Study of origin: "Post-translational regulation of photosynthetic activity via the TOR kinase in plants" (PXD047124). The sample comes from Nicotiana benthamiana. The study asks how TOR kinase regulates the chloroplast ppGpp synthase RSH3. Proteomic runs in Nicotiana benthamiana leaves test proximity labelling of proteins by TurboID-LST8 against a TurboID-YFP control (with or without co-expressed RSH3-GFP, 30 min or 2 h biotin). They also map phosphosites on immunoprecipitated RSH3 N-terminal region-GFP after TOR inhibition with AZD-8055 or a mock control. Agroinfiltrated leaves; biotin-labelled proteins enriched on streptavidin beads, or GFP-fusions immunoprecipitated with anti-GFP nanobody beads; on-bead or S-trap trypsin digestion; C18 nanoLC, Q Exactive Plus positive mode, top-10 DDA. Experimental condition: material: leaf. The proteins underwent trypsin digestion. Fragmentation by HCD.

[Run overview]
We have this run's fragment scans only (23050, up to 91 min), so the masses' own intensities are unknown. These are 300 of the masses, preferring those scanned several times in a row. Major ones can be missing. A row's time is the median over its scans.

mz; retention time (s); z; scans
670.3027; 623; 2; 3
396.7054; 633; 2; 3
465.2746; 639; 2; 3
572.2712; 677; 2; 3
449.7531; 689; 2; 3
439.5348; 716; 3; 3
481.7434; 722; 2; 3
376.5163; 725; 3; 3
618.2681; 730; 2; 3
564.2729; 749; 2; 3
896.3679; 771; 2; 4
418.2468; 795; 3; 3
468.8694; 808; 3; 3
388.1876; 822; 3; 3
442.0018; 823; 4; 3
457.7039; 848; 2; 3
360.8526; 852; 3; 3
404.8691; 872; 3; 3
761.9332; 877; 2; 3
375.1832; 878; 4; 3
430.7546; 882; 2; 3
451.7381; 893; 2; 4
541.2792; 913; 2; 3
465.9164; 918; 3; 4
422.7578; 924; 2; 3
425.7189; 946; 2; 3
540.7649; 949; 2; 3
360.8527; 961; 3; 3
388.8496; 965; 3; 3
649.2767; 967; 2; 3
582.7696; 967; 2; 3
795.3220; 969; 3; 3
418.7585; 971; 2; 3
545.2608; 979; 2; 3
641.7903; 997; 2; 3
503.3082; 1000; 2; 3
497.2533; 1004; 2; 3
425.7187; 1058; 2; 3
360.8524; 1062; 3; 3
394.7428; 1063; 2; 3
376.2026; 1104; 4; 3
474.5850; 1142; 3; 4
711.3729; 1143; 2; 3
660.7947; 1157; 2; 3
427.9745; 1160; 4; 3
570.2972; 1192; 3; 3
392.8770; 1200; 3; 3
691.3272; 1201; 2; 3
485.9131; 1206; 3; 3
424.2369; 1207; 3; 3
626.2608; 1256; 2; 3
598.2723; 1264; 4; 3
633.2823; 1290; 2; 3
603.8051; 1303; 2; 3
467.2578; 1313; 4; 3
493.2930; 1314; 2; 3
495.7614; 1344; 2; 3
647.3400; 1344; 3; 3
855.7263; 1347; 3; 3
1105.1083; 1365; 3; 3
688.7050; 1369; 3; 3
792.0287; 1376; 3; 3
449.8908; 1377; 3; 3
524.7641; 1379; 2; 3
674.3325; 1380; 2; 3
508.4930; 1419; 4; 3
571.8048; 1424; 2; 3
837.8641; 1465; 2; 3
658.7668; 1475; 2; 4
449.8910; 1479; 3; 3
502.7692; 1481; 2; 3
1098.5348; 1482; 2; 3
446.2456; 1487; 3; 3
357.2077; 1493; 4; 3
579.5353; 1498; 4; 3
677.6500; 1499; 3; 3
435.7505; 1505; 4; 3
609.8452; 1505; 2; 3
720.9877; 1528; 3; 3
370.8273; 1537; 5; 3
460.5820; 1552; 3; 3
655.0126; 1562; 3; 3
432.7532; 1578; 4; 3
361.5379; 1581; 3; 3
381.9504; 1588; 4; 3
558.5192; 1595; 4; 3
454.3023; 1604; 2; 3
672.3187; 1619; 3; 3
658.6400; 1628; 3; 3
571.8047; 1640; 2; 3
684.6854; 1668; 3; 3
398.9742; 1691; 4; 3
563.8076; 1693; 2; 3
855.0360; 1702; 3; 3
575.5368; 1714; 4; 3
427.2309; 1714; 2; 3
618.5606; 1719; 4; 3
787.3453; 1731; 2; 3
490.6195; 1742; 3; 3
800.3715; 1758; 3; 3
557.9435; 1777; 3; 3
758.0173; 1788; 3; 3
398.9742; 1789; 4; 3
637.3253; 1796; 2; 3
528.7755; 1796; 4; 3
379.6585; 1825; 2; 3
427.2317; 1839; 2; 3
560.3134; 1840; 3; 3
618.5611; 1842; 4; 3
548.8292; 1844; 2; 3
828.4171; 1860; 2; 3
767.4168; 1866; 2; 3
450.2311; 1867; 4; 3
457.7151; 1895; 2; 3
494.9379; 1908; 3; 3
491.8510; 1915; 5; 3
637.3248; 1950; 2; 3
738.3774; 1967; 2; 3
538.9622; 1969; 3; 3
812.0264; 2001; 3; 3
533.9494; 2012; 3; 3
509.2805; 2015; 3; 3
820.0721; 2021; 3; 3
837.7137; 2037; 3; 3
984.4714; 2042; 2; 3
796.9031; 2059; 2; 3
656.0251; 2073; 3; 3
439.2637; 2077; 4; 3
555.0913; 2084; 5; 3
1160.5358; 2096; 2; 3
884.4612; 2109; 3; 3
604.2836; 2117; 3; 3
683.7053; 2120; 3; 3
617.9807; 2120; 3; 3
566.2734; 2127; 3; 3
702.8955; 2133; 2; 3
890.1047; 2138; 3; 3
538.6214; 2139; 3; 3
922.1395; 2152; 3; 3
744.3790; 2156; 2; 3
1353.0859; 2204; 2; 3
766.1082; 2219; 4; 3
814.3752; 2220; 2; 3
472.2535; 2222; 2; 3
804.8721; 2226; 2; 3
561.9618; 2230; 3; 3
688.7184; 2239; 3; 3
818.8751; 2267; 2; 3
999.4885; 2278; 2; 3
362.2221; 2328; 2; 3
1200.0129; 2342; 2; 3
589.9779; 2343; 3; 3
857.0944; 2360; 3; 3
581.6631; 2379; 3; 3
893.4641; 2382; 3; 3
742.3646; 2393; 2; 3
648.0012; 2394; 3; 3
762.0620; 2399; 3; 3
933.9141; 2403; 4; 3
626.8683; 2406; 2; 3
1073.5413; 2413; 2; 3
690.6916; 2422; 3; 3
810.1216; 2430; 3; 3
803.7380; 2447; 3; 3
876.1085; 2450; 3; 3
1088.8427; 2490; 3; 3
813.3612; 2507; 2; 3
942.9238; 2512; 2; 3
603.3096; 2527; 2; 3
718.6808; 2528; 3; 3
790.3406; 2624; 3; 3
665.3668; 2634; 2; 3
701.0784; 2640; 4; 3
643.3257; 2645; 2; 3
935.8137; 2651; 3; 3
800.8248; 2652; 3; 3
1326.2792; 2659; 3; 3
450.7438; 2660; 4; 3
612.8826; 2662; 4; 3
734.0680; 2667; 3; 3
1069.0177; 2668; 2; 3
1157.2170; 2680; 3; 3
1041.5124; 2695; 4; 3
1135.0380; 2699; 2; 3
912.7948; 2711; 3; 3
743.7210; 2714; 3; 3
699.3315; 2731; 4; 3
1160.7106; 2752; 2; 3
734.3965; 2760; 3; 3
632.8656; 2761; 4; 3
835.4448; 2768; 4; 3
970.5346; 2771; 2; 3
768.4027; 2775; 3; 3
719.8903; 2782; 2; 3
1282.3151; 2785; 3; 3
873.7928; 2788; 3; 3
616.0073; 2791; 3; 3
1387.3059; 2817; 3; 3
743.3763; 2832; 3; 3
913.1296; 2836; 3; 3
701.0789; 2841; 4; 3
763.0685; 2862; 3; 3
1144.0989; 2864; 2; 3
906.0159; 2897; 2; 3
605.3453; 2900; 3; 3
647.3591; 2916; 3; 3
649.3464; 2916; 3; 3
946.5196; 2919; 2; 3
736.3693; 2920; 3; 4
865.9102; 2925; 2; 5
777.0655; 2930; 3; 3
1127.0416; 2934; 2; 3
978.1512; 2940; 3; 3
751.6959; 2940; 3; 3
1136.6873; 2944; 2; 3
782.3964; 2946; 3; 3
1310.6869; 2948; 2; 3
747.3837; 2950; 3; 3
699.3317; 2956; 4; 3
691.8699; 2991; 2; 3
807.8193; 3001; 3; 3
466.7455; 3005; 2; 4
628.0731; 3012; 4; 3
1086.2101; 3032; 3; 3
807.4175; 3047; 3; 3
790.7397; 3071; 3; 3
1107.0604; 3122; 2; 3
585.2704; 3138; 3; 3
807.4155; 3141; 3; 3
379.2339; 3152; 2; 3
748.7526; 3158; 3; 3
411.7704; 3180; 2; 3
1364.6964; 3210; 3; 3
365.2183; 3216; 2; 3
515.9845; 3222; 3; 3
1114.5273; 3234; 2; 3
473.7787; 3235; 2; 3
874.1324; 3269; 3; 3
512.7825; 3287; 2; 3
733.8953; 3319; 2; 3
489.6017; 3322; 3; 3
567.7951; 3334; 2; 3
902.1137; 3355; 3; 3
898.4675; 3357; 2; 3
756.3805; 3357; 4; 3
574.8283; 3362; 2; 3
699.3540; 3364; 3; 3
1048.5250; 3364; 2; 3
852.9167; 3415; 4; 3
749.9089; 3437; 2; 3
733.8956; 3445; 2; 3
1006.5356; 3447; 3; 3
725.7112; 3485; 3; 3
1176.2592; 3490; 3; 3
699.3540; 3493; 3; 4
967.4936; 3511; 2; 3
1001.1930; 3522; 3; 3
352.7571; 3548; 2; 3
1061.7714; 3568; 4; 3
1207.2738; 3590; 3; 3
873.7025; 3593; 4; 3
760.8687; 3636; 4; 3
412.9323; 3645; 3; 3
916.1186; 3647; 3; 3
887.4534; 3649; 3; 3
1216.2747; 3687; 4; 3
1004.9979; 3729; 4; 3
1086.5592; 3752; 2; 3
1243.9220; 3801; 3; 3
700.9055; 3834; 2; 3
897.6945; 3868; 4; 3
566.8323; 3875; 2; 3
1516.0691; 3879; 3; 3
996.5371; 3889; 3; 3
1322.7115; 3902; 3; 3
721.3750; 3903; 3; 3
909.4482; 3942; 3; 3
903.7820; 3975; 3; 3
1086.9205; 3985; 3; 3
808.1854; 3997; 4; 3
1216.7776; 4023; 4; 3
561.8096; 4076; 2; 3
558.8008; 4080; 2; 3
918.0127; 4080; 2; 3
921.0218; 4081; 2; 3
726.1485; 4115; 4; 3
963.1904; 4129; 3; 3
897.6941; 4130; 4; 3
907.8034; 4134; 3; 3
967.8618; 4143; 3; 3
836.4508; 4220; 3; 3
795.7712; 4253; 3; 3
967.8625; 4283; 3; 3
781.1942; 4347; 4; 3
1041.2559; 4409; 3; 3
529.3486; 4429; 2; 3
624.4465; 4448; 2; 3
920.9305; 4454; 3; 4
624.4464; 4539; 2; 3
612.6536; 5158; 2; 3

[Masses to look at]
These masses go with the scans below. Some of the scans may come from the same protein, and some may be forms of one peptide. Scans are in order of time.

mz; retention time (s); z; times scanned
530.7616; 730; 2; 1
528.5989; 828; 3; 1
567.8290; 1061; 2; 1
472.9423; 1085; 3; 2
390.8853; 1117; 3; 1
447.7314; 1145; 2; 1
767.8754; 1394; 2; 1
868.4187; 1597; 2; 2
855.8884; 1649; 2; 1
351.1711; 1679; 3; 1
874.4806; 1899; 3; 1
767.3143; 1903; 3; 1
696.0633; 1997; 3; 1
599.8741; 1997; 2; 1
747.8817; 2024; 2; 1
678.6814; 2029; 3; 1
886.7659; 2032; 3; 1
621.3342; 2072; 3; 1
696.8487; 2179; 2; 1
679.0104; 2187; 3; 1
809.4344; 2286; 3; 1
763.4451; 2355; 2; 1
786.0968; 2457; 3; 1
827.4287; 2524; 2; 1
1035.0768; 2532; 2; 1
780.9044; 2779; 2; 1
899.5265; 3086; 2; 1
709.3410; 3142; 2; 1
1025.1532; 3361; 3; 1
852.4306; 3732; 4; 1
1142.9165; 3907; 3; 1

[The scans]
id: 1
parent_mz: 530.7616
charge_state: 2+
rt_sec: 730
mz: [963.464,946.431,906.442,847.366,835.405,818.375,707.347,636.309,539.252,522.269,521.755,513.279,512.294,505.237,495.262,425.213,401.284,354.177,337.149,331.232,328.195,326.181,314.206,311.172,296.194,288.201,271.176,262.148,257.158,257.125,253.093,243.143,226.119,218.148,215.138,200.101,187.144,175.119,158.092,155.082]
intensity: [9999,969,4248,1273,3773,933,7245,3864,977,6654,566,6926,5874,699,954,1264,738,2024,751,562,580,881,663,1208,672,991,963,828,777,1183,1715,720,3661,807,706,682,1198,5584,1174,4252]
Best match: PGAQANPYSR
Probability: 99%
Other candidates: none close
Annotation: 963.464 = y(9)+ | 707.347 = y(6)+ | 522.269 = y(4)+ | 175.119 = y(1)+ | 155.082 = b(2)+ | 906.442 = y(8)+ | 636.309 = b(7)+ | 835.405 = y(7)+ | 226.119 = b(3)+ | 354.177 = b(4)+ | 425.213 = b(5)+ | 257.125 = GAQ internal | 158.092 = y(1)-NH3+ | 539.252 = b(6)+ | 946.431 = y(9)-NH3+ | 818.375 = y(7)-NH3+ | 326.181 = a(4)+ | 262.148 = y(2)+ | 337.149 = b(4)-NH3+ | 505.237 = y(4)-NH3+ | 200.101 = AQ internal | 521.755 = prec-H2O++

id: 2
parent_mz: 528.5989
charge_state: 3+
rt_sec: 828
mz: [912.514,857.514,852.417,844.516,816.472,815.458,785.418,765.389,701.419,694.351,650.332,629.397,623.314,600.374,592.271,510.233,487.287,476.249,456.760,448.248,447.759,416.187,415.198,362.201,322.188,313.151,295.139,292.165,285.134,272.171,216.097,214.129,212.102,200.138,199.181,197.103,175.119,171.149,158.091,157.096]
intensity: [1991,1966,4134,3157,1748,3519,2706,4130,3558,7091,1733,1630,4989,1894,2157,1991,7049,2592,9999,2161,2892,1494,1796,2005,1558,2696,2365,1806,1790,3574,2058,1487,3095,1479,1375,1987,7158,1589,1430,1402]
Best match: YKPSQQSAAFNSGAK
Probability: 99%
Other candidates: none close
Annotation: 694.351 = y(7)+ | 623.314 = y(6)+ | 852.417 = y(9)+ | 765.389 = y(8)+ | 313.151 = PSQ internal | 476.249 = b(4)+ | 295.139 = PSQ-H2O internal | 216.097 = SGA internal | 362.201 = y(4)+ | 292.165 = b(2)+ | 200.138 = y(2)-H2O+

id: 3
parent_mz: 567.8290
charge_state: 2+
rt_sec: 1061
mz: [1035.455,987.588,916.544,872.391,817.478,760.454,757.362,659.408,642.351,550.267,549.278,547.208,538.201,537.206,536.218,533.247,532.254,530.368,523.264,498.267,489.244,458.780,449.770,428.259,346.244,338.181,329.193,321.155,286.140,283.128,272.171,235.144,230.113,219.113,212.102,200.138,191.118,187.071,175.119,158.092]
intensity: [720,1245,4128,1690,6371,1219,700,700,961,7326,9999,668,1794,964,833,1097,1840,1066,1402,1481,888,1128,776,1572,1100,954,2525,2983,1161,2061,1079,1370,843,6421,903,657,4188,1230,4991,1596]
Best match: FAVGTEAIAKK
Probability: 99%
Other candidates: none close
Annotation: 219.113 = b(2)+ | 817.478 = y(8)+ | 191.118 = a(2)+ | 916.544 = y(9)+ | 987.588 = y(10)+ | 760.454 = y(7)+ | 458.780 = y(9)++ | 346.244 = y(3)+ | 530.368 = y(5)+ | 449.770 = y(9)-H2O++ | 659.408 = y(6)+

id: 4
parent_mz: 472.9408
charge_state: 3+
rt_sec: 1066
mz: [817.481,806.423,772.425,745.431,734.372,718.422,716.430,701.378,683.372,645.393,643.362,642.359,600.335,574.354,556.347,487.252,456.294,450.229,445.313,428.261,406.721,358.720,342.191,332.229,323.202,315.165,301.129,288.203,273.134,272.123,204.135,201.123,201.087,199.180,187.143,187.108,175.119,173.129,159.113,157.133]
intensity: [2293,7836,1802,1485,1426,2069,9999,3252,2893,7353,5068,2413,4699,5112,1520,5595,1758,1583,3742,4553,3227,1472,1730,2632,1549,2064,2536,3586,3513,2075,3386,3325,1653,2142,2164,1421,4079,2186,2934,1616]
Best match: KSVGDLTAAELKGK
Probability: 99%
Other candidates: none close
Annotation: 716.430 = y(7)+ | 645.393 = y(6)+ | 487.252 = b(5)+ | 574.354 = y(5)+ | 600.335 = b(6)+ | 445.313 = y(4)+ | 204.135 = y(2)+ | 701.378 = b(7)+ | 683.372 = b(7)-H2O+ | 332.229 = y(3)+ | 817.481 = y(8)+ | 272.123 = VGD internal | 772.425 = b(8)+ | 342.191 = b(7)-H2O++ | 201.087 = AE internal | 323.202 = y(6)++ | 556.347 = y(5)-H2O+ | 358.720 = y(7)++ | 187.108 = y(2)-NH3+

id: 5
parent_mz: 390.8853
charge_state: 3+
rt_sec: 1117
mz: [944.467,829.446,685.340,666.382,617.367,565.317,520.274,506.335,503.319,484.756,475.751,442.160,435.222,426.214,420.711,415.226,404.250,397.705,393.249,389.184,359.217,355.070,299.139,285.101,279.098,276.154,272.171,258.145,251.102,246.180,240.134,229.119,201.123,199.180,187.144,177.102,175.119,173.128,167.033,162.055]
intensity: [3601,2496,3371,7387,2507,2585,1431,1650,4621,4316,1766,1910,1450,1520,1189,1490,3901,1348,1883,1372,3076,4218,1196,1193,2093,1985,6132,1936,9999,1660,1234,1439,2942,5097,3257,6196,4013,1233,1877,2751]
Best match: LIDYYVKEK
Probability: 99%
Other candidates: none close
Annotation: 666.382 = y(5)+ | 199.180 = a(2)+ | 503.319 = y(4)+ | 404.250 = y(3)+ | 944.467 = y(7)+ | 829.446 = y(6)+ | 276.154 = y(2)+ | 258.145 = y(2)-H2O+ | 442.160 = DYY internal | 415.226 = y(6)++ | 520.274 = y(8)-H2O++

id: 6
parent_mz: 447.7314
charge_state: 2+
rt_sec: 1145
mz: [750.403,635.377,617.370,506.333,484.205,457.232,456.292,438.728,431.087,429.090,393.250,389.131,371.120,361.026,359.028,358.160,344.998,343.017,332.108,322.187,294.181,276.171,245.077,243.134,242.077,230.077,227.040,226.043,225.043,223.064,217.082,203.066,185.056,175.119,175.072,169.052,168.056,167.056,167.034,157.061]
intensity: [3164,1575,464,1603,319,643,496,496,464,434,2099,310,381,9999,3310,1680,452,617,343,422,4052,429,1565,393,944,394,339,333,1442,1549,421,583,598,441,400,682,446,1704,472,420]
Best match: GSDEIVFK
Probability: 99%
Other candidates: none close
Annotation: 294.181 = y(2)+ | 750.403 = y(6)+ | 393.250 = y(3)+ | 358.160 = DEI internal | 506.333 = y(4)+ | 635.377 = y(5)+ | 242.077 = b(3)-H2O+ | 457.232 = DEIV internal | 438.728 = prec-H2O++ | 617.370 = y(5)-H2O+ | 276.171 = y(2)-H2O+ | 371.120 = b(4)-H2O+ | 332.108 = SDE internal | 484.205 = b(5)-H2O+ | 389.131 = b(4)+

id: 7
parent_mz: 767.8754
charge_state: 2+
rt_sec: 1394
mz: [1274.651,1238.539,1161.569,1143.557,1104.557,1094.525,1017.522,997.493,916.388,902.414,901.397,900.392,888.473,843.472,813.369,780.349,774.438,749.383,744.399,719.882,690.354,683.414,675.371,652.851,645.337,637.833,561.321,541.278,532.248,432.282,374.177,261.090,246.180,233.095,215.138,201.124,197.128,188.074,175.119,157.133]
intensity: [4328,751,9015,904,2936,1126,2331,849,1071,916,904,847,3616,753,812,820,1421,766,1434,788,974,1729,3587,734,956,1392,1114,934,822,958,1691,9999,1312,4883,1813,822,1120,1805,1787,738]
Best match: MELGSENVNESVVK
Probability: 99%
Other candidates: none close
Annotation: 261.090 = b(2)+ | 1161.569 = y(11)+ | 233.095 = a(2)+ | 1274.651 = y(12)+ | 888.473 = y(8)+ | 675.371 = y(6)+ | 1104.557 = y(10)+ | 1017.522 = y(9)+ | 374.177 = b(3)+ | 774.438 = y(7)+ | 637.833 = y(12)++ | 246.180 = y(2)+ | 561.321 = y(5)+ | 432.282 = y(4)+ | 1143.557 = y(11)-H2O+

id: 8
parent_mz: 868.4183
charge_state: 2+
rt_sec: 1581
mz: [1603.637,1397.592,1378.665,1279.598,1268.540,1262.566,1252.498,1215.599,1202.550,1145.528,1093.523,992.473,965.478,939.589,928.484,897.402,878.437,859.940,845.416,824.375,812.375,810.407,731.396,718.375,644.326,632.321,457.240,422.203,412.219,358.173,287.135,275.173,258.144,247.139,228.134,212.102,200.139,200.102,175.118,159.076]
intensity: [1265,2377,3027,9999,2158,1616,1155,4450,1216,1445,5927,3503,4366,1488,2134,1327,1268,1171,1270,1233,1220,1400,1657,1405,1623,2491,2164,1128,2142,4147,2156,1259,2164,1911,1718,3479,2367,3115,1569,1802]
Best match: ASAQVWTNM(ox)VDEIQK
Probability: 99%
Other candidates: none close
Annotation: 1279.598 = y(10)+ | 1093.523 = y(9)+ | 1215.599 = y(10)-CH4SO+ | 358.173 = b(4)+ | 992.473 = y(8)+ | 212.102 = b(3)-H2O+ | 200.102 = AQ internal | 1378.665 = y(11)+ | 632.321 = y(5)+ | 200.139 = QV-CO internal | 258.144 = y(2)-NH3+ | 457.240 = b(5)+ | 287.135 = SAQ internal | 159.076 = b(2)+ | 228.134 = QV internal | 731.396 = y(6)+ | 1262.566 = y(10)-NH3+ | 878.437 = y(7)+ | 275.173 = y(2)+ | 824.375 = y(14)-NH3++

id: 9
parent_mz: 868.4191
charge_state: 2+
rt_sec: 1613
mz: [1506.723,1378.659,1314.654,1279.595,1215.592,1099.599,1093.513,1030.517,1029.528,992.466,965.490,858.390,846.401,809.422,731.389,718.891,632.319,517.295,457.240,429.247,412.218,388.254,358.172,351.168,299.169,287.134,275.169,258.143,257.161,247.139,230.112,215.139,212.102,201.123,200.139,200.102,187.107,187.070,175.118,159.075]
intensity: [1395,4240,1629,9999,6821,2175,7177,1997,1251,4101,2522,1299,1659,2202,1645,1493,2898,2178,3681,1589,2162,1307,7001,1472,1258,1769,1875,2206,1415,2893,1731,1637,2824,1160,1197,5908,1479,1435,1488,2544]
The same precursor as scan 8. Shared peaks include that scan's b(5)+, y(2)+, y(5)+, y(6)+, y(8)+, y(9)+, y(10)+ and y(11)+.
Best match: ASAQVWTNM(ox)VDEIQK
Probability: 99%
Other candidates: none close
Annotation: 1279.595 = y(10)+ | 1093.513 = y(9)+ | 358.172 = b(4)+ | 1215.592 = y(10)-CH4SO+ | 200.102 = AQ internal | 1378.659 = y(11)+ | 992.466 = y(8)+ | 457.240 = b(5)+ | 632.319 = y(5)+ | 212.102 = b(3)-H2O+ | 159.075 = b(2)+ | 258.143 = y(2)-NH3+ | 517.295 = y(4)+ | 275.169 = y(2)+ | 287.134 = SAQ internal | 230.112 = b(3)+ | 731.389 = y(6)+ | 1314.654 = y(11)-CH4SO+ | 429.247 = a(5)+ | 257.161 = y(2)-H2O+ | 1506.723 = y(12)+ | 388.254 = y(3)+ | 299.169 = AQV internal

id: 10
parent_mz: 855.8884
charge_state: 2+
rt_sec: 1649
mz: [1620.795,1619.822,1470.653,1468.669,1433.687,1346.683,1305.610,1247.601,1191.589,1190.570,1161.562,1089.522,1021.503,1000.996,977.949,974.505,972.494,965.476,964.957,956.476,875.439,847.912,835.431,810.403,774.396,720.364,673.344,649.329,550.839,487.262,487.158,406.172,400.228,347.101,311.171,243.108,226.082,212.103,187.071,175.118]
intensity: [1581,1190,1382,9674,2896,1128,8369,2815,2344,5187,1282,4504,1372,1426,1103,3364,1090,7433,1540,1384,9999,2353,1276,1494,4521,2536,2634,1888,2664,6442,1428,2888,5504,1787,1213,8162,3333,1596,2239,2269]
Best match: NQYDTDVTTWSPAGR
Probability: 99%
Other candidates: none close
Annotation: 875.439 = y(8)+ | 1468.669 = y(13)+ | 1305.610 = y(12)+ | 243.108 = b(2)+ | 487.262 = y(5)+ | 400.228 = y(4)+ | 1190.570 = y(11)+ | 774.396 = y(7)+ | 1089.522 = y(10)+ | 974.505 = y(9)+ | 226.082 = b(2)-NH3+ | 406.172 = b(3)+ | 673.344 = y(6)+ | 175.118 = y(1)+

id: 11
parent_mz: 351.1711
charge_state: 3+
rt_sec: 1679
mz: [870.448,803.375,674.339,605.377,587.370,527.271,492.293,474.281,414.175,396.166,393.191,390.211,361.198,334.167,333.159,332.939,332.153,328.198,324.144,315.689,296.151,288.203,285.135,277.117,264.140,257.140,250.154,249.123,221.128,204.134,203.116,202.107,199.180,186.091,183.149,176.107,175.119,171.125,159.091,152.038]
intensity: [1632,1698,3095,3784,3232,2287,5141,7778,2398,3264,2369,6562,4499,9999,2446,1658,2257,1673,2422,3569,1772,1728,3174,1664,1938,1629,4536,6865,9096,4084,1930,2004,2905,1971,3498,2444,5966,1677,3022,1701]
Best match: TFEFHWGK
Probability: 99%
Other candidates: none close
Annotation: 221.128 = a(2)+ | 249.123 = b(2)+ | 390.211 = y(3)+ | 204.134 = y(2)+ | 396.166 = EFH-H2O internal | 674.339 = y(5)+ | 159.091 = immonium W | 414.175 = EFH internal | 393.191 = y(6)-H2O++ | 527.271 = y(4)+ | 264.140 = y(4)++ | 803.375 = y(6)+

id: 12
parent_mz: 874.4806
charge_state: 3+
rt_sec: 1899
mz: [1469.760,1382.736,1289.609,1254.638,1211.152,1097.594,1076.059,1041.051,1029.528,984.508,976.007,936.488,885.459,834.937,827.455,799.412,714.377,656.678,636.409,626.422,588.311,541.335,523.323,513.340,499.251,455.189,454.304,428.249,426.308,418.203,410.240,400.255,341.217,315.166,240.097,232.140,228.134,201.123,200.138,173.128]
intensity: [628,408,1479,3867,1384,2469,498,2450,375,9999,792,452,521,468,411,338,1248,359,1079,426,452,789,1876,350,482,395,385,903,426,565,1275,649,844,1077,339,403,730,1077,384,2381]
Best match: TVGGILLPTTAQSKPQGGEVVAVGEGR
Probability: 99%
Other candidates: none close
Annotation: 984.508 = y(20)++ | 1254.638 = y(13)+ | 1097.594 = y(22)++ | 1041.051 = y(21)++ | 173.128 = a(2)+ | 523.323 = b(6)-H2O+ | 1211.152 = y(25)++ | 410.240 = b(5)-H2O+ | 636.409 = b(7)-H2O+ | 201.123 = b(2)+ | 315.166 = b(4)+ | 428.249 = b(5)+ | 341.217 = GGIL internal | 541.335 = b(6)+ | 228.134 = GGI internal | 400.255 = a(5)+ | 1469.760 = y(15)+ | 418.203 = y(4)+ | 885.459 = y(18)++ | 499.251 = PTTAQ internal | 834.937 = y(17)++ | 588.311 = y(6)+ | 1382.736 = y(14)+ | 232.140 = y(2)+ | 1029.528 = y(11)+ | 513.340 = a(6)+ | 799.412 = y(16)++

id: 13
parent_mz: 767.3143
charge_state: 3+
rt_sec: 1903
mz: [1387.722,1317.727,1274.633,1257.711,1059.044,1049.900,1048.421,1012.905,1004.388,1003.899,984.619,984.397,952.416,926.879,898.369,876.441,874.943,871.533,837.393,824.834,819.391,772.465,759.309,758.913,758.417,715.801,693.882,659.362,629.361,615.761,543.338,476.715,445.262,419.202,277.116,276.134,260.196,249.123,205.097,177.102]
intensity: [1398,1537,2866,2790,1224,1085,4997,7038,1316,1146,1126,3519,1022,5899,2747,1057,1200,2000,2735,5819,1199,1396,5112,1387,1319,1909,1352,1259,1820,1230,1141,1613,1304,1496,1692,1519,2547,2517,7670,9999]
Best match: GFAGN(deam)GFMSAEYDDGGYDRNR
Probability: 99%
Other candidates: none close
Annotation: 177.102 = a(2)+ | 205.097 = b(2)+ | 1012.905 = y(18)++ | 926.879 = y(16)++ | 824.834 = y(14)++ | 759.309 = y(13)++ | 1048.421 = y(19)++ | 984.397 = y(17)++ | 898.369 = y(15)++ | 837.393 = y(7)+ | 715.801 = y(12)++ | 476.715 = y(8)++ | 276.134 = b(3)+ | 419.202 = y(7)++ | 1004.388 = y(18)-NH3++ | 445.262 = y(3)+ | 615.761 = y(10)++ | 819.391 = y(7)-H2O+ | 1003.899 = y(18)-H2O++ | 952.416 = y(8)+

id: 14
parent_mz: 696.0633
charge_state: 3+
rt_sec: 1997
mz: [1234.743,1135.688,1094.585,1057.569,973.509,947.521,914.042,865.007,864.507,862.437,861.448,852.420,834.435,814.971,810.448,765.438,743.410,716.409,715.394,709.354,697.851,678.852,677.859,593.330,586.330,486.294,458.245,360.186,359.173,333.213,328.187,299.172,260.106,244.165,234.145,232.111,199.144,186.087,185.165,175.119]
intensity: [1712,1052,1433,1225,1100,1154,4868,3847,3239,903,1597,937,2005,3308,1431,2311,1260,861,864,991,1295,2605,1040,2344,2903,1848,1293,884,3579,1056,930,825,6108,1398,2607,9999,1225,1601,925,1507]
Best match: C(cam)VVVVVSGRPVVLEPYVSK
Probability: 90%
Other candidates: none close
Annotation: 232.111 = a(2)+ | 260.106 = b(2)+ | 914.042 = y(17)++ | 865.007 = y(16)++ 13C | 359.173 = b(3)+ | 814.971 = y(15)++ | 864.507 = y(16)++ | 234.145 = y(2)+ | 593.330 = y(5)+ | 765.438 = y(14)++ | 458.245 = b(4)+ | 743.410 = b(7)+ | 199.144 = VV internal | 333.213 = y(3)+

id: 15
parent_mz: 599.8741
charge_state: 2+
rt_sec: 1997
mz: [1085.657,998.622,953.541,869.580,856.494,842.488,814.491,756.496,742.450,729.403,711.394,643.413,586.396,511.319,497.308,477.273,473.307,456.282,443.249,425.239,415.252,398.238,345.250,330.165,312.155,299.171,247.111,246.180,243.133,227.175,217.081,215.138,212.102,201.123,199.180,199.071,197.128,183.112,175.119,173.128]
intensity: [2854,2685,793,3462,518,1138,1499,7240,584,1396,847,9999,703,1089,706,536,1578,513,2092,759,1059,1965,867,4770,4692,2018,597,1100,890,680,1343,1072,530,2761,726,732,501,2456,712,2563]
Best match: LSELLGIQVVK
Probability: 99%
Other candidates: none close
Annotation: 643.413 = y(6)+ | 756.496 = y(7)+ | 330.165 = b(3)+ | 312.155 = b(3)-H2O+ | 869.580 = y(8)+ | 1085.657 = y(10)+ | 201.123 = b(2)+ | 998.622 = y(9)+ | 173.128 = a(2)+ | 183.112 = b(2)-H2O+ | 443.249 = b(4)+ | 299.171 = GIQ internal | 398.238 = GIQV internal | 473.307 = y(4)+ | 217.081 = SE internal | 246.180 = y(2)+ | 215.138 = EL-CO internal | 415.252 = a(4)+ | 243.133 = EL internal | 345.250 = y(3)+ | 425.239 = b(4)-H2O+ | 199.071 = SE-H2O internal | 199.180 = LL-CO internal | 586.396 = y(5)+ | 227.175 = LL internal | 456.282 = y(4)-NH3+

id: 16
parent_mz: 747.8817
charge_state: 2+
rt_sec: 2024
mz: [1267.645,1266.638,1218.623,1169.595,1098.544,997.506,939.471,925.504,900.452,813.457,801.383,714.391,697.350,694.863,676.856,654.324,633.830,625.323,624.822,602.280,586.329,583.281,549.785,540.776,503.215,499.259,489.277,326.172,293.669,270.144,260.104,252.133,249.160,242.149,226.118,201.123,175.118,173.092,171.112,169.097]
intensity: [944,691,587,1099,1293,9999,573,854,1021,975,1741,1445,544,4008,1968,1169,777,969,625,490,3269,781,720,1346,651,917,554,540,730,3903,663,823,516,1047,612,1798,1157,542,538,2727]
Best match: DLPATPVFAYGTSR
Probability: 99%
Other candidates: none close
Annotation: 997.506 = y(9)+ | 270.144 = PAT internal | 169.097 = PA internal | 201.123 = a(2)+ | 801.383 = y(7)+ | 540.776 = y(10)-H2O++ | 1098.544 = y(10)+ | 654.324 = y(6)+ | 175.118 = y(1)+ | 1169.595 = y(11)+ | 900.452 = y(8)+ | 625.323 = y(12)-NH3++ | 1267.645 = y(12)+ 13C | 499.259 = y(9)++ | 252.133 = PAT-H2O internal | 583.281 = y(5)+ | 633.830 = y(12)++ | 549.785 = y(10)++ | 1266.638 = y(12)+ | 624.822 = y(12)-H2O++ | 173.092 = AT internal | 326.172 = b(3)+

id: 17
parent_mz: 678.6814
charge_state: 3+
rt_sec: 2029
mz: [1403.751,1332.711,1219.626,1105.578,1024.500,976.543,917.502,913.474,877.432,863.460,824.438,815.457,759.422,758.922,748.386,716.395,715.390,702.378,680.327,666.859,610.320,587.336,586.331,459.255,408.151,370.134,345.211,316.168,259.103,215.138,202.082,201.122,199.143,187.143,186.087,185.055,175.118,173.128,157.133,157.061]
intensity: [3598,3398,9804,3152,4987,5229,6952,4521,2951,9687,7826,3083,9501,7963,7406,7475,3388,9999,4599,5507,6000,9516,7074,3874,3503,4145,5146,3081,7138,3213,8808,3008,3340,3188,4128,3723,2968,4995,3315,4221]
Best match: SNGQMLAINEIFEKNPTK
Probability: 99%
Other candidates: none close
Annotation: 702.378 = y(12)++ | 1219.626 = y(10)+ | 863.460 = y(7)+ | 759.422 = y(13)++ 13C | 202.082 = b(2)+ | 758.922 = y(13)++ | 824.438 = y(14)++ | 716.395 = y(6)+ | 259.103 = b(3)+ | 610.320 = y(10)++ | 666.859 = y(11)++ | 976.543 = y(8)+ | 345.211 = y(3)+ | 370.134 = b(4)-NH3+ | 186.087 = GQ internal | 459.255 = y(4)+ | 185.055 = b(2)-NH3+ | 1403.751 = y(12)+ | 1332.711 = y(11)+ | 1105.578 = y(9)+ | 316.168 = MLA internal

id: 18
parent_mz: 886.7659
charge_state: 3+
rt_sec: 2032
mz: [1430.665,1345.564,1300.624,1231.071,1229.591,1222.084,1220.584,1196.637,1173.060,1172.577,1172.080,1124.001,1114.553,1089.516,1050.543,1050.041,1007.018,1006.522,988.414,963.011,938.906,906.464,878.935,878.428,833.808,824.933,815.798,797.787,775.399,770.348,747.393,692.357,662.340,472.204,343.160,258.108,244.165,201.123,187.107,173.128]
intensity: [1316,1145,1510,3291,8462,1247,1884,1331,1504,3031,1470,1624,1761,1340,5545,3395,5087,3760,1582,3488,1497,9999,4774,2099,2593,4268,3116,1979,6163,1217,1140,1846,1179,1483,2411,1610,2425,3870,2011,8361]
Best match: TVDDESSIYVGGLPYSATEETLRR
Probability: 90%
Other candidates: none close
Annotation: 906.464 = y(16)++ | 1229.591 = y(22)++ | 173.128 = a(2)+ | 775.399 = y(14)++ | 1050.543 = y(19)++ 13C | 1007.018 = y(18)++ 13C | 824.933 = y(15)++ | 201.123 = b(2)+ | 1006.522 = y(18)++ | 963.011 = y(17)++ | 1050.041 = y(19)++ | 1172.577 = y(21)++ 13C | 1220.584 = y(22)-H2O++ | 1114.553 = y(20)++ | 1172.080 = y(21)++

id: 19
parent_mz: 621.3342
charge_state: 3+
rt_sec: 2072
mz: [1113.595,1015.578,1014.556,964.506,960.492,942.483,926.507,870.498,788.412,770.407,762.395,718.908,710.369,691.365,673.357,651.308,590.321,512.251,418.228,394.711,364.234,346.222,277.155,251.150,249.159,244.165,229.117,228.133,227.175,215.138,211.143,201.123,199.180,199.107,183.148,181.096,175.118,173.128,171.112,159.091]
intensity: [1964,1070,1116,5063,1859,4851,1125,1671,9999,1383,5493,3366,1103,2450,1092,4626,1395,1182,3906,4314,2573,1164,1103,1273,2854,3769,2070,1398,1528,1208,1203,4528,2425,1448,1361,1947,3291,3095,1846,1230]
Best match: HILPWDPTIPTATPSSK at M+1
Probability: 99%
Other candidates: none close
Annotation: 788.412 = y(8)+ | 762.395 = b(6)+ | 942.483 = b(8)-H2O+ | 394.711 = y(8)++ | 418.228 = y(4)+ | 364.234 = b(3)+ | 691.365 = y(7)+ | 199.180 = IL-CO internal | 181.096 = PT-H2O internal | 960.492 = b(8)+ | 171.112 = PT-CO internal | 227.175 = IL internal | 199.107 = PT internal | 590.321 = y(6)+ | 770.407 = y(8)-H2O+ | 183.148 = LP-CO internal | 251.150 = b(2)+ | 159.091 = immonium W | 215.138 = TI internal | 211.143 = LP internal | 512.251 = LPWD internal | 346.222 = b(3)-H2O+ | 673.357 = y(7)-H2O+

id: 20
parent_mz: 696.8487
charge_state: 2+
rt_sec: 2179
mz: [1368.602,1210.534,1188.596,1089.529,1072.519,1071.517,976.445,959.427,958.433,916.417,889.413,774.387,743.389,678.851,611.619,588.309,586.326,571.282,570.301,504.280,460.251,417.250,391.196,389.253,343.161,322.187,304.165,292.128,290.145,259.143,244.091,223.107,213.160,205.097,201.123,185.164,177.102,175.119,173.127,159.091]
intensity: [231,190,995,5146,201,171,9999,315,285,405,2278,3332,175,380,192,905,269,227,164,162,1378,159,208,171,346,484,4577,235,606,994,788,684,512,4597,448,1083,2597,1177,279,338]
Best match: GFVISDWQGIDR
Probability: 50%
Other candidates: GFVISDWQGLDR [50%]
Annotation, taking the likeliest candidate: 976.445 = y(8)+ | 1089.529 = y(9)+ | 205.097 = b(2)+ | 304.165 = b(3)+ | 774.387 = y(6)+ | 177.102 = a(2)+ | 889.413 = y(7)+ | 460.251 = y(4)+ | 175.119 = y(1)+ | 185.164 = VI-CO internal | 1188.596 = y(10)+ | 588.309 = y(5)+ | 290.145 = y(2)+ | 213.160 = VI internal | 201.123 = IS internal | 916.417 = b(8)-NH3+ | 159.091 = immonium W | 959.427 = y(8)-NH3+ | 958.433 = y(8)-H2O+ | 173.127 = IS-CO internal | 571.282 = y(5)-NH3+ | 1072.519 = y(9)-H2O+ 13C | 1071.517 = y(9)-H2O+ | 389.253 = a(4)+ | 570.301 = y(5)-H2O+ | 504.280 = b(5)+ | 417.250 = b(4)+
Another precursor seems to contribute: GDAVLSYEDPSAAHSAGGFFNNHDFR/4 at m/z 696.06, with 244.091 = b(3)+ | 322.187 = y(2)+ | 343.161 = b(4)+ | 1210.534 = y(10)+ | 1368.602 = y(12)+

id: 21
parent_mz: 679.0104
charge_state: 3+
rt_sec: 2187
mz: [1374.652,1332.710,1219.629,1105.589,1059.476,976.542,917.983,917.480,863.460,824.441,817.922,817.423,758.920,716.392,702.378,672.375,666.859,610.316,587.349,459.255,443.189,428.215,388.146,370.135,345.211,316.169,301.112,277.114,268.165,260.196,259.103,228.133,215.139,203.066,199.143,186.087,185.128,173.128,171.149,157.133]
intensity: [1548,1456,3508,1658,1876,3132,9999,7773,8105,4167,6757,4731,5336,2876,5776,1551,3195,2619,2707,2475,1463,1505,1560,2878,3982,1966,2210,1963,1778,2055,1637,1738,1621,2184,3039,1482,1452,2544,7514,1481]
Against scan 17, the neutral mass is about 0.99 Da heavier. Recurring here: scan 17's y(9)+, y(10)+, y(10)++, y(11)+, y(11)++, y(12)++, y(13)++ and y(14)++. Moved by the same mass: that scan's b(2)+ to 203.066.
Best match: SN(deam)GQMLAINEIFEKNPTK
Probability: 75%
Other candidates: SNGQ(deam)MLAINEIFEKNPTK [20%]
Annotation, taking the likeliest candidate: 863.460 = y(7)+ | 702.378 = y(12)++ | 758.920 = y(13)++ | 824.441 = y(14)++ | 345.211 = y(3)+ | 1219.629 = y(10)+ | 666.859 = y(11)++ | 976.542 = y(8)+ | 370.135 = b(4)-H2O+ | 716.392 = y(6)+ | 587.349 = y(5)+ | 610.316 = y(10)++ | 459.255 = y(4)+ | 301.112 = N(deam)GQ internal | 203.066 = b(2)+ | 316.169 = MLA internal | 1059.476 = b(10)+ | 228.133 = IN internal | 1105.589 = y(9)+ | 388.146 = b(4)+ | 428.215 = AINE internal | 186.087 = GQ internal | 157.133 = LA-CO internal | 1332.710 = y(11)+ | 185.128 = LA internal

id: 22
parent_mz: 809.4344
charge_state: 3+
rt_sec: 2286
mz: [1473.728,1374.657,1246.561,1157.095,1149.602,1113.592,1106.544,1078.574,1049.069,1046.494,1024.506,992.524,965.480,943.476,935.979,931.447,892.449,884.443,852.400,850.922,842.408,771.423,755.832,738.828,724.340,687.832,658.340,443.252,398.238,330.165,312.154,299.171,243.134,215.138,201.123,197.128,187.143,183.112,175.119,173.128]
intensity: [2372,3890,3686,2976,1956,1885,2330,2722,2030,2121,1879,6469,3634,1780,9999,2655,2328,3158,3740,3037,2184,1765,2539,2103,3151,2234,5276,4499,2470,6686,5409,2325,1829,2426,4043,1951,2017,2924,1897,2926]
Compared with scan 15, the neutral mass is about 1227.55 Da heavier. Recurring here: scan 15's b(2)+, b(3)+ and b(4)+. Moved by the same mass: scan 15's y(2)+ to 1473.728 (y(13)+ here).
Best match: LSELLGIQVVKAEDC(cam)IGPEVEK
Probability: 99%
Other candidates: none close
Annotation: 935.979 = y(17)++ | 330.165 = b(3)+ | 992.524 = y(18)++ | 312.154 = b(3)-H2O+ | 658.340 = y(6)+ | 443.252 = b(4)+ | 201.123 = b(2)+ | 1374.657 = y(12)+ | 1246.561 = y(11)+ | 850.922 = y(15)++ | 1157.095 = y(21)++ | 173.128 = a(2)+ | 183.112 = b(2)-H2O+ | 931.447 = y(8)+ | 398.238 = GIQV internal | 215.138 = EL-CO internal | 1473.728 = y(13)+ | 299.171 = GIQ internal | 687.832 = y(12)++ | 842.408 = y(15)-NH3++ | 1046.494 = y(9)+ | 1049.069 = y(19)++ | 1113.592 = y(20)++ | 243.134 = EL internal | 771.423 = y(7)+

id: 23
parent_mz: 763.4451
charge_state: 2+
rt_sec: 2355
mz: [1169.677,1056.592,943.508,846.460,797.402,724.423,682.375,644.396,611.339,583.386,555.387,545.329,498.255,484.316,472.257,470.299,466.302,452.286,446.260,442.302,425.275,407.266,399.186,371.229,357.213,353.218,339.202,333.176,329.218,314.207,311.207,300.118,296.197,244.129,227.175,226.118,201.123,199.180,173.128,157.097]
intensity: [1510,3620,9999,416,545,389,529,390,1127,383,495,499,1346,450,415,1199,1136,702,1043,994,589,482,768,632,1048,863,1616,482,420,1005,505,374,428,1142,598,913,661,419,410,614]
Best match: GVSLLLPSDVVIADK
Probability: 99%
Other candidates: none close
Annotation: 943.508 = y(9)+ | 1056.592 = y(10)+ | 339.202 = b(4)-H2O+ | 1169.677 = y(11)+ | 498.255 = PSDVV internal | 470.299 = b(5)+ | 244.129 = b(3)+ | 611.339 = PSDVVI internal | 357.213 = b(4)+ | 446.260 = y(4)+ | 314.207 = SLL internal | 442.302 = a(5)+ | 226.118 = b(3)-H2O+ | 399.186 = PSDV internal | 452.286 = b(5)-H2O+ | 201.123 = SL internal | 157.097 = b(2)+ | 227.175 = LL internal | 545.329 = y(5)+ | 555.387 = a(6)+ | 333.176 = y(3)+ | 296.197 = SLL-H2O internal | 329.218 = a(4)+ | 199.180 = LL-CO internal | 846.460 = y(8)+ | 472.257 = y(9)++ | 173.128 = SL-CO internal | 644.396 = y(6)+ | 583.386 = b(6)+ | 300.118 = PSD internal

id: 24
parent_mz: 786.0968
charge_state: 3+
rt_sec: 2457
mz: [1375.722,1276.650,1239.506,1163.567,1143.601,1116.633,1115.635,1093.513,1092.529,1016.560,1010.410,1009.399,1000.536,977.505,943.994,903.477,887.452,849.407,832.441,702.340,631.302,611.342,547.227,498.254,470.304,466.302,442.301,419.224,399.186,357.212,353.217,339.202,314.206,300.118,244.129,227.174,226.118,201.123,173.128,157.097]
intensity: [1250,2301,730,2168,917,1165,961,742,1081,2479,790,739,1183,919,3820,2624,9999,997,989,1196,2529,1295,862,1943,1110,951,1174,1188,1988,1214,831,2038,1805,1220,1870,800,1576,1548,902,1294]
Relative to scan 23, the neutral mass is about 830.39 Da heavier. Shared peaks include that scan's b(2)+, b(3)+ and b(4)+. Shifted by that mass, divided by the ion's charge: that scan's y(3)+ to 1163.567 (y(11)+ here), y(4)+ to 1276.650 (y(12)+ here), y(5)+ to 1375.722 (y(13)+ here), y(9)++ to 887.452 (y(17)++ here).
Best match: GVSLLLPSDVVIADKFAPDANSK
Probability: 99%
Other candidates: none close
Annotation: 887.452 = y(17)++ | 943.994 = y(18)++ | 631.302 = y(6)+ | 1276.650 = y(12)+ | 1163.567 = y(11)+ | 339.202 = b(4)-H2O+ | 399.186 = PSDV internal | 498.254 = PSDVV internal | 244.129 = b(3)+ | 314.206 = SLL internal | 226.118 = b(3)-H2O+ | 201.123 = SL internal | 611.342 = PSDVVI internal | 157.097 = b(2)+ | 1375.722 = y(13)+ | 300.118 = PSD internal | 357.212 = b(4)+ | 702.340 = y(7)+ | 419.224 = y(4)+ | 1000.536 = y(19)++ | 1092.529 = y(10)+ | 849.407 = y(8)+ | 977.505 = y(9)+ | 173.128 = SL-CO internal | 227.174 = LL internal
Another precursor seems to contribute: LPM(ox)FGC(cam)TDATQVLAEVEEAKK/3 at m/z 785.05, with 832.441 = y(7)+ | 903.477 = y(8)+ | 1016.560 = y(9)+ | 1115.635 = y(10)+

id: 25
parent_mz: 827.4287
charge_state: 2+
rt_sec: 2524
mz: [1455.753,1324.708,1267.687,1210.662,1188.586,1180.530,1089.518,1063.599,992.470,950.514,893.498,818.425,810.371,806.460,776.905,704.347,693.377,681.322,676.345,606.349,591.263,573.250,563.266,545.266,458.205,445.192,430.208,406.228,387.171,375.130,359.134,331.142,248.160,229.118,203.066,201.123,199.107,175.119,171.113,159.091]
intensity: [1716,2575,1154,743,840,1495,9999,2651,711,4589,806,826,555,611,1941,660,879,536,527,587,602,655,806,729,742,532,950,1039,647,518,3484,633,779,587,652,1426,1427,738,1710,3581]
Best match: TPMGGFLGSLSSLSATK
Probability: 99%
Other candidates: none close
Annotation: 950.514 = y(10)+ | 1063.599 = y(11)+ | 1324.708 = y(14)+ | 776.905 = y(16)++ | 1455.753 = y(15)+ | 171.113 = a(2)+ | 199.107 = b(2)+ | 201.123 = SL internal | 1267.687 = y(13)+ | 406.228 = y(4)+ | 693.377 = y(7)+ | 818.425 = prec-H2O++ | 563.266 = a(6)+ | 893.498 = y(9)+ | 248.160 = y(2)+ | 1210.662 = y(12)+ | 704.347 = b(7)+ | 573.250 = b(6)-H2O+ | 387.171 = b(4)+ | 806.460 = y(8)+ | 591.263 = b(6)+ | 606.349 = y(6)+ | 676.345 = y(7)-NH3+

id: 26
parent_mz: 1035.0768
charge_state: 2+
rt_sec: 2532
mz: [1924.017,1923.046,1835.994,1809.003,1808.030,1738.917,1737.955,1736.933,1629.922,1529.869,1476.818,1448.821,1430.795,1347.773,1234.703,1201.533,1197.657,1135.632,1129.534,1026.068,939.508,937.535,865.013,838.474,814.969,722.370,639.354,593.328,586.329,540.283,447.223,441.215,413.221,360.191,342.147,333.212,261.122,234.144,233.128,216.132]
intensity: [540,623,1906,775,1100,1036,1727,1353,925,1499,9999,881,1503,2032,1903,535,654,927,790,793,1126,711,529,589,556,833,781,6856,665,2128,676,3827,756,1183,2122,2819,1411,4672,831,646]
Relative to scan 14, the neutral mass is about 17.03 Da lighter. The peaks in common include scan 14's y(2)+, y(3)+, y(5)+ and y(15)++. Moved by the same mass: that scan's b(3)+ to 342.147, b(4)+ to 441.215.
Best match: C(pyrocam)VVVVVSGRPVVLEPYVSK
Probability: 70%
Other candidates: none close
Annotation: 1476.818 = b(14)+ | 593.328 = y(5)+ | 234.144 = y(2)+ | 441.215 = b(4)+ | 333.212 = y(3)+ | 540.283 = b(5)+ | 342.147 = b(3)+ | 1347.773 = b(13)+ | 1835.994 = b(17)+ | 1234.703 = b(12)+ | 1430.795 = y(13)+ | 1529.869 = y(14)+ | 261.122 = PY internal | 1736.933 = b(16)+ | 360.191 = PYV internal | 939.508 = b(9)+ | 1135.632 = b(11)+ | 1448.821 = a(14)+ | 722.370 = y(6)+ | 233.128 = PY-CO internal | 1026.068 = prec-H2O++ | 639.354 = b(6)+ | 413.221 = a(4)+ | 447.223 = PYVS internal | 216.132 = y(2)-H2O+ | 1923.046 = b(18)+ | 814.969 = y(15)++

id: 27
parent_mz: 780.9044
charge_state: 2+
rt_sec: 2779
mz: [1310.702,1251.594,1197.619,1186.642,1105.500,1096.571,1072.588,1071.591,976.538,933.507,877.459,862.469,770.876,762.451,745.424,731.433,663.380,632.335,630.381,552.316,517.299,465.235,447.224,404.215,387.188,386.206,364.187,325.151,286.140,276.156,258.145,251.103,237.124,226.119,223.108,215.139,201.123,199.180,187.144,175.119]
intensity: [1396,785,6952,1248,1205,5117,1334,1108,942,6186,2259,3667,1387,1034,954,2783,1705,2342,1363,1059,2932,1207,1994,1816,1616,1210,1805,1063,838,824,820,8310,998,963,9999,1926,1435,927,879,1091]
Best match: SYITYAMTLLQEK
Probability: 99%
Other candidates: none close
Annotation: 223.108 = a(2)+ | 251.103 = b(2)+ | 1197.619 = y(10)+ | 933.507 = y(8)+ | 1096.571 = y(9)+ | 862.469 = y(7)+ | 517.299 = y(4)+ | 731.433 = y(6)+ | 447.224 = b(4)-H2O+ | 215.139 = IT internal | 404.215 = y(3)+ | 364.187 = b(3)+ | 387.188 = y(3)-NH3+ | 1310.702 = y(11)+ | 630.381 = y(5)+ | 386.206 = y(3)-H2O+ | 465.235 = b(4)+ | 187.144 = IT-CO internal | 276.156 = y(2)+ | 258.145 = y(2)-H2O+

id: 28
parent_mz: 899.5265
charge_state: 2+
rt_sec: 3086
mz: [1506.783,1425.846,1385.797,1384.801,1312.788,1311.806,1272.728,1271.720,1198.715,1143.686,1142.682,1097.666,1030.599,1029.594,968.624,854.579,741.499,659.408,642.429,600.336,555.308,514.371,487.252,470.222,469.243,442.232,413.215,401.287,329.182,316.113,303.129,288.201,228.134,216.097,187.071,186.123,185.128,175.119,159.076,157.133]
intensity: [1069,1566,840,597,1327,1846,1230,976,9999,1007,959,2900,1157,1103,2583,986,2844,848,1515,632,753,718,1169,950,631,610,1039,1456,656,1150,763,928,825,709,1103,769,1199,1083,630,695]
Best match: IASTNITENIVQILLR
Probability: 99%
Other candidates: none close
Annotation: 1198.715 = y(10)+ | 1097.666 = y(9)+ | 741.499 = y(6)+ | 968.624 = y(8)+ | 1311.806 = y(11)+ | 1425.846 = y(12)+ | 642.429 = y(5)+ | 401.287 = y(3)+ | 185.128 = b(2)+ | 487.252 = b(5)+ | 175.119 = y(1)+ | 854.579 = y(7)+ | 470.222 = b(5)-NH3+ | 288.201 = y(2)+ | 228.134 = NI internal | 303.129 = STN internal | 514.371 = y(4)+ | 216.097 = TN internal | 157.133 = a(2)+ | 329.182 = TNI internal | 600.336 = b(6)+ | 469.243 = b(5)-H2O+ | 159.076 = AS internal
Another precursor seems to contribute: NVQALEIELQSQLALK/2 at m/z 899.01, with 413.215 = b(4)+ | 659.408 = y(6)+ | 1029.594 = y(9)+ | 1142.682 = y(10)+ | 1271.720 = y(11)+ | 1384.801 = y(12)+

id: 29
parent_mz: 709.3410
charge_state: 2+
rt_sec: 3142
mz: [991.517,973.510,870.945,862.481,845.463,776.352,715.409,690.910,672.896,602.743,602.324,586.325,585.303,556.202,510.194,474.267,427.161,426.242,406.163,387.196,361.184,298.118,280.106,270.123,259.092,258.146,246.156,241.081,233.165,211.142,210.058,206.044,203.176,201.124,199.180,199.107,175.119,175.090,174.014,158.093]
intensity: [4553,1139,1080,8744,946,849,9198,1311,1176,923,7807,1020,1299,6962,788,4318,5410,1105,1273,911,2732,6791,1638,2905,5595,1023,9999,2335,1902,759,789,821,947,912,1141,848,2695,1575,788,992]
Best match: (pyro)-QWEEFLQLDAR
Probability: 99%
Other candidates: none close
Annotation: 246.156 = y(2)+ | 715.409 = y(6)+ | 862.481 = y(7)+ | 602.324 = y(5)+ | 556.202 = b(4)+ | 298.118 = b(2)+ | 259.092 = EE internal | 427.161 = b(3)+ | 991.517 = y(8)+ | 474.267 = y(4)+ | 270.123 = a(2)+ | 361.184 = y(3)+ | 175.119 = y(1)+ | 241.081 = EE-H2O internal | 280.106 = b(2)-H2O+ | 585.303 = y(5)-NH3+ | 406.163 = EEF internal | 973.510 = y(8)-H2O+ | 158.093 = y(1)-NH3+

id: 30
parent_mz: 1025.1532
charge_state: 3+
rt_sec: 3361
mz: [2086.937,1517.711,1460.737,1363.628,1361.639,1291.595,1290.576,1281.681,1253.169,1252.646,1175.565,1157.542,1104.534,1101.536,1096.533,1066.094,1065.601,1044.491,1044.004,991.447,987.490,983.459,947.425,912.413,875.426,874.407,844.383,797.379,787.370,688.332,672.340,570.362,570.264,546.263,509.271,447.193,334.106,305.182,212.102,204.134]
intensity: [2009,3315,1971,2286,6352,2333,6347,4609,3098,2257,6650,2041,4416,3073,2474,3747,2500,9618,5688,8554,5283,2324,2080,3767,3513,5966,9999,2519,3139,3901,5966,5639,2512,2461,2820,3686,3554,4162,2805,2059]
Best match: M(ox)DALVAAWLPGTEGQGVADALFGDYGFTGK
Probability: 90%
Other candidates: none close
Annotation: 844.383 = y(8)+ | 991.447 = y(9)+ | 1175.565 = y(11)+ | 1361.639 = y(13)+ | 1290.576 = y(12)+ | 672.340 = y(6)+ | 874.407 = b(8)+ | 1044.004 = y(21)++ | 987.490 = b(9)+ | 1104.534 = y(10)+ | 305.182 = y(3)+ | 688.332 = b(7)+ | 447.193 = b(4)+ | 334.106 = b(3)+ | 1517.711 = y(15)+ | 787.370 = y(7)+ | 509.271 = y(5)+ | 546.263 = b(5)+ | 204.134 = y(2)+ | 1157.542 = y(11)-H2O+ | 2086.937 = y(21)+

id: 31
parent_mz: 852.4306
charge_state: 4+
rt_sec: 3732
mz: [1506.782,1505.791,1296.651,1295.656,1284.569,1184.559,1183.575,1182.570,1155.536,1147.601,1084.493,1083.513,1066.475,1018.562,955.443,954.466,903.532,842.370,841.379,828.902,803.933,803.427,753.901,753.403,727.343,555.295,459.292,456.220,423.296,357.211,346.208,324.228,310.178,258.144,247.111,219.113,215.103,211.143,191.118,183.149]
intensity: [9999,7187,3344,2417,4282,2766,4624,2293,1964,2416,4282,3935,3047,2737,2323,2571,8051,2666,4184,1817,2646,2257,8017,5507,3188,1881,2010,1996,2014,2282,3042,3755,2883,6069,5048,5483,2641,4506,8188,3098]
Best match: no reliable match

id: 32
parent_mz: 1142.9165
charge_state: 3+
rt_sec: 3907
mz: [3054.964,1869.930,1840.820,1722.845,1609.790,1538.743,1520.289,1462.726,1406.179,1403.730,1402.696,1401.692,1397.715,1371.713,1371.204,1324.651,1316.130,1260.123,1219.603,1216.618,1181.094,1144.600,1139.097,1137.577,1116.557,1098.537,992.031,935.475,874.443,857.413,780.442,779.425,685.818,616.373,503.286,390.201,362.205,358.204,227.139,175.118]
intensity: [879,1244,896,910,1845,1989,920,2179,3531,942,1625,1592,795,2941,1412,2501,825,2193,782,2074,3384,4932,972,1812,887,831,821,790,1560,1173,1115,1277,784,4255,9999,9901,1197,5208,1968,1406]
Best match: (ac)-ALYLLYESASGYALFLAHGIDEIGQNTEAVR
Probability: 75%
Other candidates: (ac)-ALYLLYESASGYALFLAHGLDEIGQNTEAVR [25%]
Annotation, taking the likeliest candidate: 503.286 = b(4)+ | 390.201 = b(3)+ | 616.373 = b(5)+ | 1406.179 = y(26)++ | 1181.094 = y(22)++ | 1324.651 = y(25)++ | 1260.123 = y(24)++ | 1462.726 = y(27)++ | 1216.618 = y(23)++ | 1538.743 = y(14)+ | 227.139 = b(2)+ | 1609.790 = y(15)+ | 1137.577 = y(21)++ | 1402.696 = y(13)+ 13C | 1401.692 = y(13)+ | 874.443 = y(8)+ | 175.118 = y(1)+ | 779.425 = b(6)+ | 1869.930 = y(17)+ | 362.205 = a(3)+ | 857.413 = y(8)-NH3+ | 1116.557 = y(10)+ | 1098.537 = y(10)-H2O+ | 1316.130 = y(25)-NH3++ | 992.031 = y(18)++ | 935.475 = y(17)++

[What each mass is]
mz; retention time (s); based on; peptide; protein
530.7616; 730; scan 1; PGAQANPYSR; RALF
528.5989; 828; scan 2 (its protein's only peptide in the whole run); YKPSQQSAAFNSGAK; SNW/SKI-interacting protein-like (A0A1U7WE93) (rests on one peptide)
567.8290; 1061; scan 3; FAVGTEAIAKK; Phosphoglycerate kinase, chloroplastic (Q42961)
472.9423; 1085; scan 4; KSVGDLTAAELKGK; Phosphoglycerate kinase, chloroplastic (Q42961)
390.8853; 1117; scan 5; LIDYYVKEK; Sedoheptulose-1,7-bisphosphatase, chloroplastic (A0A1U7WHF7)
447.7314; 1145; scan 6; GSDEIVFK; Ribonuclease P protein subunit p25-like protein isoform X1 (A0A1U7YQU3)
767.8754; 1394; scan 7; MELGSENVNESVVK; Uncharacterized protein LOC104240013 (A0A1U7Y1J2)
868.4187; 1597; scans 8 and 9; ASAQVWTNM(ox)VDEIQK; Lysosomal beta glucosidase-like (A0A1U7X9H3)
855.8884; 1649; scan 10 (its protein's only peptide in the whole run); NQYDTDVTTWSPAGR; Proteasome subunit alpha type (A0A1U7WAE4) (rests on one peptide)
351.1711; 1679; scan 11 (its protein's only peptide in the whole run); TFEFHWGK; Superoxide dismutase (A0A1U7XHG0) (rests on one peptide)
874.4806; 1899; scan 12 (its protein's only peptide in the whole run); TVGGILLPTTAQSKPQGGEVVAVGEGR; 20 kDa chaperonin, chloroplastic (A0A1S4BLU8) (rests on one peptide)
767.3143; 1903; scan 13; GFAGN(deam)GFMSAEYDDGGYDRNR; Ribonuclease P protein subunit p25-like protein isoform X1 (A0A1U7YQU3)
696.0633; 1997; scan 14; C(cam)VVVVVSGRPVVLEPYVSK; Lysosomal beta glucosidase-like (A0A1U7X9H3)
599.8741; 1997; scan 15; LSELLGIQVVK; Phosphoglycerate kinase, chloroplastic (Q42961)
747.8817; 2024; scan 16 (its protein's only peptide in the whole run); DLPATPVFAYGTSR; Multicopper oxidase LPR1-like (A0A1U7YE60) (rests on one peptide)
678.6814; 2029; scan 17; SNGQMLAINEIFEKNPTK; 60S ribosomal protein L18a (A0A1U7V5H1)
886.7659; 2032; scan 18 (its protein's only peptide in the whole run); TVDDESSIYVGGLPYSATEETLRR; Zinc finger CCCH domain-containing protein 25 isoform X1 (A0A1U7WN77) (rests on one peptide)
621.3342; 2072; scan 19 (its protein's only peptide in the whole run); HILPWDPTIPTATPSSK at M+1; Multicopper oxidase LPR1-like (A0A1U7YE60) (rests on one peptide)
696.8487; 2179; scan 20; GFVISDWQGIDR (I or L uncertain); Lysosomal beta glucosidase-like (A0A1U7X9H3)
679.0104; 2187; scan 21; SN(deam)GQMLAINEIFEKNPTK (site uncertain); 60S ribosomal protein L18a (A0A1U7V5H1)
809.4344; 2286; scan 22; LSELLGIQVVKAEDC(cam)IGPEVEK; a variant or close relative of Phosphoglycerate kinase, chloroplastic (Q42961)
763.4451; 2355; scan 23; GVSLLLPSDVVIADK; Phosphoglycerate kinase, chloroplastic (Q42961)
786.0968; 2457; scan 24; GVSLLLPSDVVIADKFAPDANSK; Phosphoglycerate kinase, chloroplastic (Q42961)
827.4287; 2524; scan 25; TPMGGFLGSLSSLSATK; NbACAT1a
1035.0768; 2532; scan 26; C(pyrocam)VVVVVSGRPVVLEPYVSK (uncertain); Lysosomal beta glucosidase-like (A0A1U7X9H3), if the peptide is right
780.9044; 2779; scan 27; SYITYAMTLLQEK; Ribonuclease P protein subunit p25-like protein isoform X1 (A0A1U7YQU3)
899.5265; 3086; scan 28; IASTNITENIVQILLR; rps8
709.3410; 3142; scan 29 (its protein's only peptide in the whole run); (pyro)-QWEEFLQLDAR; Uncharacterized protein LOC104227817 isoform X1 (A0A1U7WIH8) (rests on one peptide)
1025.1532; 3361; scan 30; M(ox)DALVAAWLPGTEGQGVADALFGDYGFTGK; Lysosomal beta glucosidase-like (A0A1U7X9H3)
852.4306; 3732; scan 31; unlabelled; -
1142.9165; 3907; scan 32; (ac)-ALYLLYESASGYALFLAHGIDEIGQNTEAVR (I or L uncertain); Nucleolar protein 56 (A0A1U7X774)

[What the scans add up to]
- Scans 3, 4, 15, 22, 23 and 24: 6 peptides of Phosphoglycerate kinase, chloroplastic (Q42961, Nicotiana tabacum) or of its close relatives.
- Scans 6, 13 and 27: 3 peptides of Ribonuclease P protein subunit p25-like protein isoform X1 (LOC104247320, A0A1U7YQU3, Nicotiana sylvestris). These scans cover residues 31-51 and 164-184 of its 254 residues.
- Scans 8, 9, 14, 20 and 30: 4 peptides of Lysosomal beta glucosidase-like (LOC104234444, A0A1U7X9H3, Nicotiana sylvestris). These scans cover residues 88-102, 303-314 and 541-589 of its 628 residues. Scan 26 may belong here too.
- Scans 16 and 19: 2 peptides of Multicopper oxidase LPR1-like (LOC104243943, A0A1U7YE60, Nicotiana sylvestris). These scans cover residues 73-86 and 116-132 of its 571 residues.